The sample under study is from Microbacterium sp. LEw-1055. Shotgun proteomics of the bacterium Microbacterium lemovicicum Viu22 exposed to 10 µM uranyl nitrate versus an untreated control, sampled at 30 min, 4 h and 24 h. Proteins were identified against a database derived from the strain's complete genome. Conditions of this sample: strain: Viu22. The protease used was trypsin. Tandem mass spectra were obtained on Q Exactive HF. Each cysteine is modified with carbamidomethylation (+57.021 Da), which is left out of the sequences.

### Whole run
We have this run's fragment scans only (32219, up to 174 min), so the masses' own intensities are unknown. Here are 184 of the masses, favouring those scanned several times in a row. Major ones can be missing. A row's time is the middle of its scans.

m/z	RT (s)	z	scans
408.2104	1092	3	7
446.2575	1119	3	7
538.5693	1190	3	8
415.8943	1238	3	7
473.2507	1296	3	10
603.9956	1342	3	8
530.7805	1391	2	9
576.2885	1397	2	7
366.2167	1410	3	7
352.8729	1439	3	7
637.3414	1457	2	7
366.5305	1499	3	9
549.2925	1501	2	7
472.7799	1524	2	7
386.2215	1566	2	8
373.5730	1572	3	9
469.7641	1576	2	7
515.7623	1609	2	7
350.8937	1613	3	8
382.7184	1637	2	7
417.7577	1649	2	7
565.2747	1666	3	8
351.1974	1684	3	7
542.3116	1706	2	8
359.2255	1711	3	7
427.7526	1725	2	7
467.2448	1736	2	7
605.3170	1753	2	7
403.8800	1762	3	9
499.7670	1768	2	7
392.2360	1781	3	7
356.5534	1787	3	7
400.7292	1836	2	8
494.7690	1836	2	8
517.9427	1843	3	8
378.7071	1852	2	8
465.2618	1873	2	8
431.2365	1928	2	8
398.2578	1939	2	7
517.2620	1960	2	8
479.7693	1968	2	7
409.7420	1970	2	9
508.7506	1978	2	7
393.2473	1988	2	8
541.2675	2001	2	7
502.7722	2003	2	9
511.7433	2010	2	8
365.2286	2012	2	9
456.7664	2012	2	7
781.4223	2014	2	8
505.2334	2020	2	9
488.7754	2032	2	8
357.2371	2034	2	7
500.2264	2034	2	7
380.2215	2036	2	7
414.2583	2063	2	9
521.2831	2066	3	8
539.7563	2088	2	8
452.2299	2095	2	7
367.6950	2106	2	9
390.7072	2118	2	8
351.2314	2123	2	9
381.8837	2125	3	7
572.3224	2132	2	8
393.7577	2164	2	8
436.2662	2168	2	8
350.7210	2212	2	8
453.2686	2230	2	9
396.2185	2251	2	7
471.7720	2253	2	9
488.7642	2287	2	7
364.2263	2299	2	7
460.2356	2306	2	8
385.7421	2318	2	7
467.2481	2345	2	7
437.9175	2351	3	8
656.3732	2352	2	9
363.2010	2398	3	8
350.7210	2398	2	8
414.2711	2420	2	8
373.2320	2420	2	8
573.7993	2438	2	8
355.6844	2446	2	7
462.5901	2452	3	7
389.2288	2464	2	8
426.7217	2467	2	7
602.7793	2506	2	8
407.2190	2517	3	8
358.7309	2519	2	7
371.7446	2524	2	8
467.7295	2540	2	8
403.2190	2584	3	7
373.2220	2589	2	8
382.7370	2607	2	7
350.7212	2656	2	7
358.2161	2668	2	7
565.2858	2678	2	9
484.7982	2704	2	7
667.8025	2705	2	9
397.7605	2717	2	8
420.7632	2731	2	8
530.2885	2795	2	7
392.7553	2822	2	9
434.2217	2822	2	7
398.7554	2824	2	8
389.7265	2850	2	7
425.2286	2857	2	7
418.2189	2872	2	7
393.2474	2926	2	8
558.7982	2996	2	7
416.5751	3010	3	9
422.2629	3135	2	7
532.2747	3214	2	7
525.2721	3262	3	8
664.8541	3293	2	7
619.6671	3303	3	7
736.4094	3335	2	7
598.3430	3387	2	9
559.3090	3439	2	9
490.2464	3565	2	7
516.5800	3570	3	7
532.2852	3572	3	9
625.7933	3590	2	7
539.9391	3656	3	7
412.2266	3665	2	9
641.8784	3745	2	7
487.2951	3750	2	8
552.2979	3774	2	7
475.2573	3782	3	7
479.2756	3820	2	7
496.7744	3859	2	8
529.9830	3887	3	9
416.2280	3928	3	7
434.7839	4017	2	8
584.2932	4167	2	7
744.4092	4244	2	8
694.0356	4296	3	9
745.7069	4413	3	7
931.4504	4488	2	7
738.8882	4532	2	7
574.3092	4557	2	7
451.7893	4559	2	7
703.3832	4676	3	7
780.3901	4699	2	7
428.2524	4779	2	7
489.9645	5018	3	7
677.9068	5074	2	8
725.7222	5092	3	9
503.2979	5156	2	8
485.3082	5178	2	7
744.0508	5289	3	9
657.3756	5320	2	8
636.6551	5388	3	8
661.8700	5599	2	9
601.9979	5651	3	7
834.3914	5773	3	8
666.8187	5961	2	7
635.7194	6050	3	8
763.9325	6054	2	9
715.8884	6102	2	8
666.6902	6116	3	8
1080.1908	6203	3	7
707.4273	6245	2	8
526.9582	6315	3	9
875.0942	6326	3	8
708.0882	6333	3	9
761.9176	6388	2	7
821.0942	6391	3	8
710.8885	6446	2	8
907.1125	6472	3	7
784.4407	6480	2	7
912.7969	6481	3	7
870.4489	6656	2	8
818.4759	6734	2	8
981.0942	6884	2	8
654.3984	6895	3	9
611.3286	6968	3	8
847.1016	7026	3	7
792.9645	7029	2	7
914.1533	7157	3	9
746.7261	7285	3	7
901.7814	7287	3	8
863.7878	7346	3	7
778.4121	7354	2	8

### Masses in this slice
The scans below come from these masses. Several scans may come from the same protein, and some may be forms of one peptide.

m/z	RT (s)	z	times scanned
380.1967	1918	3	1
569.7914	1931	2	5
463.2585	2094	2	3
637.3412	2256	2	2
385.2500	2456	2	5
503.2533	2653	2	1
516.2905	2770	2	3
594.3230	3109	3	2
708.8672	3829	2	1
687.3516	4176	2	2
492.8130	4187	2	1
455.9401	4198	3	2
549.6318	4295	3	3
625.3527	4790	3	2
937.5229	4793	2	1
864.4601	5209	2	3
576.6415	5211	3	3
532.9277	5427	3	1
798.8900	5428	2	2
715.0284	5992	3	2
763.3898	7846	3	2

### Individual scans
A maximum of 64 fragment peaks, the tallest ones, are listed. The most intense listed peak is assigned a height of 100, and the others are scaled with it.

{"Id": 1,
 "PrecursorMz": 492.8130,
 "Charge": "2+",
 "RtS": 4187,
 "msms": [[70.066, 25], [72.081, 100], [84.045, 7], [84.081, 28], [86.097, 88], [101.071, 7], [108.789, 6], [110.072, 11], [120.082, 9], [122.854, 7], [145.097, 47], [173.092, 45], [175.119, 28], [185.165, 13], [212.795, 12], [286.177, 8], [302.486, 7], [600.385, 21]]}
Plausible peptides:
#1 TALVLQALR (prob. 0.98)
Peak assignments:
| m/z | ion |
|---|---|
| 175.119 | y(1) +R |
| 600.385 | y(5) |
| 173.092 | b(2) +TA |
| 286.177 | b(3) +L |
| 145.097 | a(2) |
| 72.081 | imm(V) |
| 84.045 | imm(Q-17) |
| 86.097 | imm(L/I) |
| 101.071 | imm(Q) |

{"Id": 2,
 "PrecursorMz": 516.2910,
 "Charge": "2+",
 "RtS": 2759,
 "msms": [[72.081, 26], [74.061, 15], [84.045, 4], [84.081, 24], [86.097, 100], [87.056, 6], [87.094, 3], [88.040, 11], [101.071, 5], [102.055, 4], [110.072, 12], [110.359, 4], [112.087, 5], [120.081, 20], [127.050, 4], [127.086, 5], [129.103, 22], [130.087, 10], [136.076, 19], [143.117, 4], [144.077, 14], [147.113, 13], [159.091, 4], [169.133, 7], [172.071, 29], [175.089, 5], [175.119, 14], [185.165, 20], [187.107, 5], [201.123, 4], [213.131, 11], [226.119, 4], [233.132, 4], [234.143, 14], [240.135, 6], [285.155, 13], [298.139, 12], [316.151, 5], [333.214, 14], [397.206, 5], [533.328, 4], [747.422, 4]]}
Plausible peptides:
#1 NGIDVTVVSK (prob. 0.99)
Peak assignments:
| m/z | ion |
|---|---|
| 147.113 | y(1) +K |
| 234.143 | y(2) +S |
| 333.214 | y(3) +V |
| 533.328 | y(5) +TV |
| 747.422 | y(7) +DV |
| 172.071 | b(2) +NG |
| 285.155 | b(3) +I |
| 129.103 | y(1)-18 |
| 130.087 | y(1)-17 |
| 87.056 | a(1) |
| 144.077 | a(2) |
| 187.107 | internal VS |
| 201.123 | internal VT |
| 298.139 | internal DVT-18 |
| 316.151 | internal DVT |
| 72.081 | imm(V) |
| 74.061 | imm(T) |
| 84.081 | imm(K-17) |
| 86.097 | imm(L/I) |
| 88.040 | imm(D) |

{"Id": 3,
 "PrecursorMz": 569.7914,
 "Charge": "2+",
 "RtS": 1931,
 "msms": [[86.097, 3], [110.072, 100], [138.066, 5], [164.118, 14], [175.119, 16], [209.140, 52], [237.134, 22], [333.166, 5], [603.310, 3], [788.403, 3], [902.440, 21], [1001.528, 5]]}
Plausible peptides:
#1 HVNGQWLER (prob. 0.99)
Peak assignments:
| m/z | ion |
|---|---|
| 175.119 | y(1) +R |
| 788.403 | y(6) |
| 902.440 | y(7) +N |
| 1001.528 | y(8) +V |
| 237.134 | b(2) +HV |
| 333.166 | b(3)-18 |
| 209.140 | a(2) |
| 86.097 | imm(L/I) |
| 110.072 | imm(H) |

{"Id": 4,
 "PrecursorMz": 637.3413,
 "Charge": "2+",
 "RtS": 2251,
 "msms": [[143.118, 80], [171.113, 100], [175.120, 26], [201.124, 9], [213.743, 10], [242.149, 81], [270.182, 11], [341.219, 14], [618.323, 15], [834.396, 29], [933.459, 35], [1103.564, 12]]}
Plausible peptides:
#1 AVAVVTDTAAAER (prob. 0.99)
Peak assignments:
| m/z | ion |
|---|---|
| 175.120 | y(1) +R |
| 618.323 | y(6) |
| 834.396 | y(8) +TD |
| 933.459 | y(9) +V |
| 1103.564 | y(11) +AV |
| 171.113 | b(2) +AV |
| 242.149 | b(3) +A |
| 341.219 | b(4) +V |
| 143.118 | a(2) |
| 201.124 | internal VT |
| 270.182 | internal VAV |

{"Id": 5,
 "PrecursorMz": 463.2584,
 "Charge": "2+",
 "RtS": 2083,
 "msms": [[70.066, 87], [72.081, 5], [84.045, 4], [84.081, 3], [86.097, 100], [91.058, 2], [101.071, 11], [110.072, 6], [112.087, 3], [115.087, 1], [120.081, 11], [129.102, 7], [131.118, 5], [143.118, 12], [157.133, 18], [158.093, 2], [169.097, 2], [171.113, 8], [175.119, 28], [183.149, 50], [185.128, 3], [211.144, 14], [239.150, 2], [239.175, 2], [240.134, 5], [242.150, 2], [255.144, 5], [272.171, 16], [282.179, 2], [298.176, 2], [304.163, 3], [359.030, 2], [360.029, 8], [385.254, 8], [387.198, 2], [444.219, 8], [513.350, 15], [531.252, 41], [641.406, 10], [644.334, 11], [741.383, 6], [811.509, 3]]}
Plausible peptides:
#1 LAPLSGPDR (prob. 0.98)
Peak assignments:
| m/z | ion |
|---|---|
| 175.119 | y(1) +R |
| 387.198 | y(3) +PD |
| 444.219 | y(4) +G |
| 531.252 | y(5) +S |
| 644.334 | y(6) +L |
| 741.383 | y(7) +P |
| 185.128 | b(2) +LA |
| 282.179 | b(3) +P |
| 158.093 | y(1)-17 |
| 157.133 | a(2) |
| 169.097 | internal AP |
| 183.149 | internal PL-28 |
| 211.144 | internal PL |
| 298.176 | internal PLS |
| 70.066 | imm(P) |
| 86.097 | imm(L/I) |
| 112.087 | imm(R-17) |
Probably co-isolated: LGLQKLPR/2 at m/z 462.80, with b(2) 171.113, y(2) 272.171, y(3) 385.254, y(4) 513.350, y(5) 641.406, y(7) 811.509

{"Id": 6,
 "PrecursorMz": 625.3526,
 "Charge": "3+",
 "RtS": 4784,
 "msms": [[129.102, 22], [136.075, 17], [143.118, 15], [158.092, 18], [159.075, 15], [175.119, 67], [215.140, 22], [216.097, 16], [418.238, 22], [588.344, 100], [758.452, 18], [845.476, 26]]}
Plausible peptides:
#1 LTGTSALVTGGASGLGLATAR (prob. 0.90)
Peak assignments:
| m/z | ion |
|---|---|
| 175.119 | y(1) +R |
| 418.238 | y(4) +ATA |
| 588.344 | y(6) +GL |
| 758.452 | y(8) +GL |
| 845.476 | y(9) +S |
| 215.140 | b(2) +LT |
| 158.092 | y(1)-17 |
| 159.075 | internal TG |
| 216.097 | internal TGG |

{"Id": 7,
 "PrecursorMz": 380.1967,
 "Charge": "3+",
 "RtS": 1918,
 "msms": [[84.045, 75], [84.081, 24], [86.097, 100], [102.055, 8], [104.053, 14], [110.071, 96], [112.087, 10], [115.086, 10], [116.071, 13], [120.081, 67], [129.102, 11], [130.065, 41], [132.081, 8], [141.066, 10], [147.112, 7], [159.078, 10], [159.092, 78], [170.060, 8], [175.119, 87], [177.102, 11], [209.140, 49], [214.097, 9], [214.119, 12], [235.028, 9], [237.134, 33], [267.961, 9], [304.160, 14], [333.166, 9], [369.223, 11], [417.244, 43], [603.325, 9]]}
Plausible peptides:
#1 HVNGQWLER (prob. 0.99)
Peak assignments:
| m/z | ion |
|---|---|
| 175.119 | y(1) +R |
| 304.160 | y(2) +E |
| 417.244 | y(3) +L |
| 603.325 | y(4) +W |
| 237.134 | b(2) +HV |
| 333.166 | b(3)-18 |
| 209.140 | a(2) |
| 214.119 | internal VN |
| 84.045 | imm(E-18) |
| 86.097 | imm(L/I) |
| 102.055 | imm(E) |
| 110.071 | imm(H) |
| 112.087 | imm(R-17) |
| 159.092 | imm(W) |

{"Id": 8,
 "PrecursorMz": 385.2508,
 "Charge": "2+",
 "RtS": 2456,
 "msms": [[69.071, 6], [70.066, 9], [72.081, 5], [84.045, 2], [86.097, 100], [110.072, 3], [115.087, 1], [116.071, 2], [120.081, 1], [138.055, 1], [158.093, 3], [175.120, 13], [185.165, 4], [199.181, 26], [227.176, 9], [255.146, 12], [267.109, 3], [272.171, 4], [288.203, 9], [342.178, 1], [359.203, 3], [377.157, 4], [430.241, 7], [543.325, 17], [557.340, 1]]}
Plausible peptides:
#1 ILLASPR (prob. 0.95)
#2 LLLASPR (prob. 0.05)
Mass alone cannot separate the I and L versions.
Peak assignments (top candidate):
| m/z | ion |
|---|---|
| 175.120 | y(1) +R |
| 272.171 | y(2) +P |
| 359.203 | y(3) +S |
| 430.241 | y(4) +A |
| 543.325 | y(5) +L |
| 227.176 | b(2) +IL |
| 158.093 | y(1)-17 |
| 255.146 | y(2)-17 |
| 342.178 | y(3)-17 |
| 199.181 | a(2) |
| 70.066 | imm(P) |
| 86.097 | imm(L/I) |

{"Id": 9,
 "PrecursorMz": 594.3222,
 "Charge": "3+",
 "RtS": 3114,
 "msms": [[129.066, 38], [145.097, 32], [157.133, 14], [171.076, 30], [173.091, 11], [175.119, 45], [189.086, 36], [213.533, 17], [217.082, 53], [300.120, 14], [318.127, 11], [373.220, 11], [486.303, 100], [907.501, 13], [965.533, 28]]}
Plausible peptides:
#1 TDTALASRPVPADLPTR (prob. 0.90)
Peak assignments:
| m/z | ion |
|---|---|
| 175.119 | y(1) +R |
| 373.220 | y(3) +PT |
| 486.303 | y(4) +L |
| 965.533 | y(9) |
| 217.082 | b(2) +TD |
| 318.127 | b(3) +T |
| 300.120 | b(3)-18 |
| 189.086 | a(2) |
| 145.097 | internal TA-28 |
| 173.091 | internal TA |

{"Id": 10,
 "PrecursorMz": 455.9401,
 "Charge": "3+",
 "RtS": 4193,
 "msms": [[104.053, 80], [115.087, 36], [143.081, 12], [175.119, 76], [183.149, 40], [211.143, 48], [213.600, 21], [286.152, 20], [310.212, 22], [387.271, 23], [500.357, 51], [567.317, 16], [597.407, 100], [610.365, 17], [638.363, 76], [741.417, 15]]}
Plausible peptides:
#1 ERIPAAMPLVLR (prob. 0.99)
Peak assignments:
| m/z | ion |
|---|---|
| 175.119 | y(1) +R |
| 387.271 | y(3) +VL |
| 500.357 | y(4) +L |
| 597.407 | y(5) +P |
| 286.152 | b(2) +ER |
| 567.317 | b(5) +IPA |
| 638.363 | b(6) +A |
| 610.365 | y(11)-17^2+ |
| 115.087 | internal AA-28 |
| 143.081 | internal AA |
| 183.149 | internal IP-28 |
| 211.143 | internal IP |
| 310.212 | internal PLV |
| 104.053 | imm(M) |

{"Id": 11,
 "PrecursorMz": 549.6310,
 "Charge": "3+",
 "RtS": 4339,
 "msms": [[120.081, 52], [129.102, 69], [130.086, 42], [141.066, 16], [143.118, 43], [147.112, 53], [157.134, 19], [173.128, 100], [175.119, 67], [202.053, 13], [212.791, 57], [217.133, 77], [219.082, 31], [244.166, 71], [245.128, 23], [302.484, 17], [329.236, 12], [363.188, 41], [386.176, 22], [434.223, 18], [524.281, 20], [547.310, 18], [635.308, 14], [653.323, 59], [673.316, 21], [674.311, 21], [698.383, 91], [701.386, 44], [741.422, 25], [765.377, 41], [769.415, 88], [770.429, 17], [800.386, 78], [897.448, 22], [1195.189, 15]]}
Plausible peptides:
#1 VLRAEEAIAM(+15.99)IASEK (prob. 0.99)
Peak assignments:
| m/z | ion |
|---|---|
| 147.112 | y(1) +K |
| 363.188 | y(3) +SE |
| 434.223 | y(4) +A |
| 547.310 | y(5) +I |
| 765.377 | y(7) +AM(+15.99) |
| 698.383 | b(6) |
| 769.415 | b(7) +A |
| 129.102 | y(1)-18 |
| 130.086 | y(1)-17 |
| 701.386 | y(7)-64 |
| 741.422 | a(7) |

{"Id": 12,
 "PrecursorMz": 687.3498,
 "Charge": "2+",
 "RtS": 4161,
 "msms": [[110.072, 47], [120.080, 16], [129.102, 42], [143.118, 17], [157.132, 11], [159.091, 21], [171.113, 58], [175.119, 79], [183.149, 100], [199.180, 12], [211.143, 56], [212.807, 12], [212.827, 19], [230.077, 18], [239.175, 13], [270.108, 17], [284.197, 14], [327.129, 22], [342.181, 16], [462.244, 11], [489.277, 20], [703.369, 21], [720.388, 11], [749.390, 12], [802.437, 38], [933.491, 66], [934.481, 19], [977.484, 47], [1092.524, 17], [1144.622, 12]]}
Plausible peptides:
#1 NDPIMVVDNVTR via the M+1 peak (prob. 0.99)
Peak assignments:
| m/z | ion |
|---|---|
| 175.119 | y(1) +R |
| 489.277 | y(4) +NVT |
| 703.369 | y(6) +VD |
| 802.437 | y(7) +V |
| 230.077 | b(2) +ND |
| 327.129 | b(3) +P |
| 342.181 | internal PIM |

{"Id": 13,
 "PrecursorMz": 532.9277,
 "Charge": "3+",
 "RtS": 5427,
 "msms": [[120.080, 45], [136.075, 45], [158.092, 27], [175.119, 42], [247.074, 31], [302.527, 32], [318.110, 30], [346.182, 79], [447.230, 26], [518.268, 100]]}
Plausible peptides:
#1 MDAIYTAEALATGGGR (prob. 0.90)
Peak assignments:
| m/z | ion |
|---|---|
| 175.119 | y(1) +R |
| 346.182 | y(4) +GGG |
| 447.230 | y(5) +T |
| 518.268 | y(6) +A |
| 247.074 | b(2) +MD |
| 318.110 | b(3) +A |
| 158.092 | y(1)-17 |
| 136.075 | imm(Y) |

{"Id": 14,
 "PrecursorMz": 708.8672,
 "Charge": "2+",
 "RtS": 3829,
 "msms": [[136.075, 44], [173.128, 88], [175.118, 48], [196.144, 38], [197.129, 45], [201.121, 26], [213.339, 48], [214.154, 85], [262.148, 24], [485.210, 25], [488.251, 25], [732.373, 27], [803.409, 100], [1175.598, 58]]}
Plausible peptides:
#1 QIGSDIALMGQQR (prob. 0.90)
Peak assignments:
| m/z | ion |
|---|---|
| 175.118 | y(1) +R |
| 488.251 | y(4) +GQQ |
| 732.373 | y(6) +LM |
| 803.409 | y(7) +A |
| 214.154 | a(2) |

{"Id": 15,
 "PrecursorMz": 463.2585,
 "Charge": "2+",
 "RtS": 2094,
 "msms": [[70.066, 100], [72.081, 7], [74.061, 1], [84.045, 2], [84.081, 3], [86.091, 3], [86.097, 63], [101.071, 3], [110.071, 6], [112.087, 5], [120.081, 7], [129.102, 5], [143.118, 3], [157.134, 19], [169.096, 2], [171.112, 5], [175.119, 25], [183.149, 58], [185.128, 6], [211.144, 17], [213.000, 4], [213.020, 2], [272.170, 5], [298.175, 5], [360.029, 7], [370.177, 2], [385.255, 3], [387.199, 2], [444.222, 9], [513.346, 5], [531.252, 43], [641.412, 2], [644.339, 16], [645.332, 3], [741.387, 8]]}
The same precursor as scan 5 and at about the same time. Shared peaks include scan 5's b(2), y(1), y(3), y(4), y(5), y(6) and y(7).
Plausible peptides:
#1 LAPLSGPDR (prob. 0.99)
Peak assignments:
| m/z | ion |
|---|---|
| 175.119 | y(1) +R |
| 387.199 | y(3) +PD |
| 444.222 | y(4) +G |
| 531.252 | y(5) +S |
| 644.339 | y(6) +L |
| 741.387 | y(7) +P |
| 185.128 | b(2) +LA |
| 370.177 | y(3)-17 |
| 157.134 | a(2) |
| 169.096 | internal AP |
| 183.149 | internal PL-28 |
| 211.144 | internal PL |
| 298.175 | internal PLS |
| 70.066 | imm(P) |
| 86.097 | imm(L/I) |
| 112.087 | imm(R-17) |

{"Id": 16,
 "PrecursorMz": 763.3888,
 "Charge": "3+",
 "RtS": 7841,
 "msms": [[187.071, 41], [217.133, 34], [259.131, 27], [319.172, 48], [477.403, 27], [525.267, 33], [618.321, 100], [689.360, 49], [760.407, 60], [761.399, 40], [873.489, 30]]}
Plausible peptides:
#1 GEAPFFEPGLQEILAAGIESGR (prob. 0.90)
Peak assignments:
| m/z | ion |
|---|---|
| 319.172 | y(3) +SGR |
| 618.321 | y(6) +GIE |
| 689.360 | y(7) +A |
| 760.407 | y(8) +A |
| 873.489 | y(9) +L |
| 187.071 | b(2) +GE |
| 525.267 | internal PGLQE |

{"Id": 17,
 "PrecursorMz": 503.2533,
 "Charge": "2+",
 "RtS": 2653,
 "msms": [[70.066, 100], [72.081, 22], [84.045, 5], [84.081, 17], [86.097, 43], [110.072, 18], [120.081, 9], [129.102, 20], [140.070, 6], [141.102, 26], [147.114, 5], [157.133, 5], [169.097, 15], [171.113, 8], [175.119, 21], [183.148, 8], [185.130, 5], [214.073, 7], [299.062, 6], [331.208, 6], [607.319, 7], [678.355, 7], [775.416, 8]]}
Plausible peptides:
#1 ETPAFEVGR (prob. 0.99)
Peak assignments:
| m/z | ion |
|---|---|
| 175.119 | y(1) +R |
| 331.208 | y(3) +VG |
| 607.319 | y(5) +FE |
| 678.355 | y(6) +A |
| 775.416 | y(7) +P |
| 141.102 | internal PA-28 |
| 169.097 | internal PA |
| 70.066 | imm(P) |
| 72.081 | imm(V) |
| 84.045 | imm(E-18) |
| 120.081 | imm(F) |

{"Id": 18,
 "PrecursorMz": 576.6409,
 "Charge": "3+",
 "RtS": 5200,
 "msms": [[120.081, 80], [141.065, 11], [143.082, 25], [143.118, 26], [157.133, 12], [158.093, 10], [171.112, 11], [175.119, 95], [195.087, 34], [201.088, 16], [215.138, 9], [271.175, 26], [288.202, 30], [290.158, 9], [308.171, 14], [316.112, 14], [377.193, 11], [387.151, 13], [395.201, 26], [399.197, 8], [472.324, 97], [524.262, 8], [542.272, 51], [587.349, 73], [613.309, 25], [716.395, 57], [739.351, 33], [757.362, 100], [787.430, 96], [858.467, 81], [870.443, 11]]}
Plausible peptides:
#1 HGISFASGLAAEDALLR (prob. 0.99)
Peak assignments:
| m/z | ion |
|---|---|
| 175.119 | y(1) +R |
| 288.202 | y(2) +L |
| 472.324 | y(4) +AL |
| 587.349 | y(5) +D |
| 716.395 | y(6) +E |
| 787.430 | y(7) +A |
| 858.467 | y(8) +A |
| 195.087 | b(2) +HG |
| 308.171 | b(3) +I |
| 395.201 | b(4) +S |
| 542.272 | b(5) +F |
| 613.309 | b(6) +A |
| 757.362 | b(8) +SG |
| 870.443 | b(9) +L |
| 158.093 | y(1)-17 |
| 271.175 | y(2)-17 |
| 290.158 | b(3)-18 |
| 377.193 | b(4)-18 |
| 524.262 | b(5)-18 |
| 739.351 | b(8)-18 |
| 143.082 | internal AA |
| 143.118 | internal GI-28 |
| 171.112 | internal GI |
| 201.088 | internal AE |
| 316.112 | internal AED |
| 387.151 | internal AAED |
| 120.081 | imm(F) |

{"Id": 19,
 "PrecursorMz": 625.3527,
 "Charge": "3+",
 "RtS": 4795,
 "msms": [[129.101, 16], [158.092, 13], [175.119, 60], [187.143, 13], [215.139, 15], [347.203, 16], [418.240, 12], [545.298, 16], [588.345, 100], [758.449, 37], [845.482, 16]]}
The same precursor as scan 6 and at about the same time. Shared peaks include scan 6's b(2), y(1), y(4), y(6), y(8) and y(9).
Plausible peptides:
#1 LTGTSALVTGGASGLGLATAR (prob. 0.90)
Peak assignments:
| m/z | ion |
|---|---|
| 175.119 | y(1) +R |
| 347.203 | y(3) +TA |
| 418.240 | y(4) +A |
| 588.345 | y(6) +GL |
| 758.449 | y(8) +GL |
| 845.482 | y(9) +S |
| 215.139 | b(2) +LT |
| 158.092 | y(1)-17 |
| 187.143 | a(2) |

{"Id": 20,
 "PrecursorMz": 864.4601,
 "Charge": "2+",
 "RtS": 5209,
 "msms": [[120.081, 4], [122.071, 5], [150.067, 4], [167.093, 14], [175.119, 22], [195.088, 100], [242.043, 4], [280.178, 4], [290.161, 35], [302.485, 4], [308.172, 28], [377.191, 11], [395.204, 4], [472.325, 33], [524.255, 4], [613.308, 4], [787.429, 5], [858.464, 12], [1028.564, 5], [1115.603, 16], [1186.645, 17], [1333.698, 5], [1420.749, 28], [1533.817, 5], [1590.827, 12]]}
Same neutral mass as scan 18, in a different charge state and at about the same time. The peaks in common include that scan's b(2), b(3), b(4), b(6), y(1), y(4), y(7) and y(8).
Plausible peptides:
#1 HGISFASGLAAEDALLR (prob. 0.99)
Peak assignments:
| m/z | ion |
|---|---|
| 175.119 | y(1) +R |
| 472.325 | y(4) +ALL |
| 787.429 | y(7) +AED |
| 858.464 | y(8) +A |
| 1028.564 | y(10) +GL |
| 1115.603 | y(11) +S |
| 1186.645 | y(12) +A |
| 1333.698 | y(13) +F |
| 1420.749 | y(14) +S |
| 1533.817 | y(15) +I |
| 1590.827 | y(16) +G |
| 195.088 | b(2) +HG |
| 308.172 | b(3) +I |
| 395.204 | b(4) +S |
| 613.308 | b(6) +FA |
| 290.161 | b(3)-18 |
| 377.191 | b(4)-18 |
| 524.255 | b(5)-18 |
| 167.093 | a(2) |
| 280.178 | a(3) |
| 120.081 | imm(F) |

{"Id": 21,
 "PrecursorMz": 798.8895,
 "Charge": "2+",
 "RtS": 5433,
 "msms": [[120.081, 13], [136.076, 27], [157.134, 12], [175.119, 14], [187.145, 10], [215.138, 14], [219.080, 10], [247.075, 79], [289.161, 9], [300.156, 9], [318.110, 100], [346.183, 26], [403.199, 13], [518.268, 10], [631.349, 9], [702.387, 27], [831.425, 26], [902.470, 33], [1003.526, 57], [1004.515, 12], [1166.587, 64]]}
Same neutral mass as scan 13, at another charge and at about the same time. Shared peaks include that scan's b(2), b(3), y(1), y(4) and y(6).
Plausible peptides:
#1 MDAIYTAEALATGGGR (prob. 0.99)
Peak assignments:
| m/z | ion |
|---|---|
| 175.119 | y(1) +R |
| 289.161 | y(3) +GG |
| 346.183 | y(4) +G |
| 518.268 | y(6) +AT |
| 631.349 | y(7) +L |
| 702.387 | y(8) +A |
| 831.425 | y(9) +E |
| 902.470 | y(10) +A |
| 1003.526 | y(11) +T |
| 1166.587 | y(12) +Y |
| 247.075 | b(2) +MD |
| 318.110 | b(3) +A |
| 219.080 | a(2) |
| 300.156 | internal DAI |
| 136.076 | imm(Y) |

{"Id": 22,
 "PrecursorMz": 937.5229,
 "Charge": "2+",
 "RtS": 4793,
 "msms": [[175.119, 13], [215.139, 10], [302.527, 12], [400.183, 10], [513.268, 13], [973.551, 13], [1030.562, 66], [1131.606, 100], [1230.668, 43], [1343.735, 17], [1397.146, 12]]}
Plausible peptides:
#1 LTGTSALVTGGASGLGLATAR (prob. 0.90)
Peak assignments:
| m/z | ion |
|---|---|
| 175.119 | y(1) +R |
| 973.551 | y(11) |
| 1030.562 | y(12) +G |
| 1131.606 | y(13) +T |
| 1230.668 | y(14) +V |
| 215.139 | b(2) +LT |
| 1343.735 | b(16) |
| 513.268 | b(6)-18 |

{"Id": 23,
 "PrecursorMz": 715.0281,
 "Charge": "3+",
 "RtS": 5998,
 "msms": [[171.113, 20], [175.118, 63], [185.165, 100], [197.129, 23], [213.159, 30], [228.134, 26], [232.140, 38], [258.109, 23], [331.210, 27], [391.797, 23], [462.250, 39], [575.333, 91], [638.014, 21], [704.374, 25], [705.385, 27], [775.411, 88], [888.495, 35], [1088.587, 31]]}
Plausible peptides:
#1 VIGEASPDATNAELAELMVGR (prob. 0.99)
Peak assignments:
| m/z | ion |
|---|---|
| 175.118 | y(1) +R |
| 232.140 | y(2) +G |
| 331.210 | y(3) +V |
| 462.250 | y(4) +M |
| 575.333 | y(5) +L |
| 704.374 | y(6) +E |
| 775.411 | y(7) +A |
| 888.495 | y(8) +L |
| 1088.587 | y(10) +AE |
| 213.159 | b(2) +VI |
| 185.165 | a(2) |
| 171.113 | internal IG |
| 258.109 | internal GEA |

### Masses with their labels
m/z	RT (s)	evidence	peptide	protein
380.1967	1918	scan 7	HVNGQWLER	-
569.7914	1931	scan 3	HVNGQWLER	-
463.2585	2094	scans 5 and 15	LAPLSGPDR	-
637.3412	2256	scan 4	AVAVVTDTAAAER	-
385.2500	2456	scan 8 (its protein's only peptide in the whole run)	ILLASPR	lig (rests on one peptide)
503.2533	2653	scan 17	ETPAFEVGR	-
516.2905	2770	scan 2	NGIDVTVVSK	-
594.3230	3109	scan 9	TDTALASRPVPADLPTR	-
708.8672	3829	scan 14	QIGSDIALMGQQR	-
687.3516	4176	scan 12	NDPIMVVDNVTR via the M+1 peak	-
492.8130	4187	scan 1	TALVLQALR	-
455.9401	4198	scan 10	ERIPAAMPLVLR	-
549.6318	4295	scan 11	VLRAEEAIAM(+15.99)IASEK	-
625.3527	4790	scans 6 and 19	LTGTSALVTGGASGLGLATAR	-
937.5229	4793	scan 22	LTGTSALVTGGASGLGLATAR	-
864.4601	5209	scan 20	HGISFASGLAAEDALLR	-
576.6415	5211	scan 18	HGISFASGLAAEDALLR	-
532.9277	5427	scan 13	MDAIYTAEALATGGGR	-
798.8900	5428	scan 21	MDAIYTAEALATGGGR	-
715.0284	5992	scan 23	VIGEASPDATNAELAELMVGR	-
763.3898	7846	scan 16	GEAPFFEPGLQEILAAGIESGR	-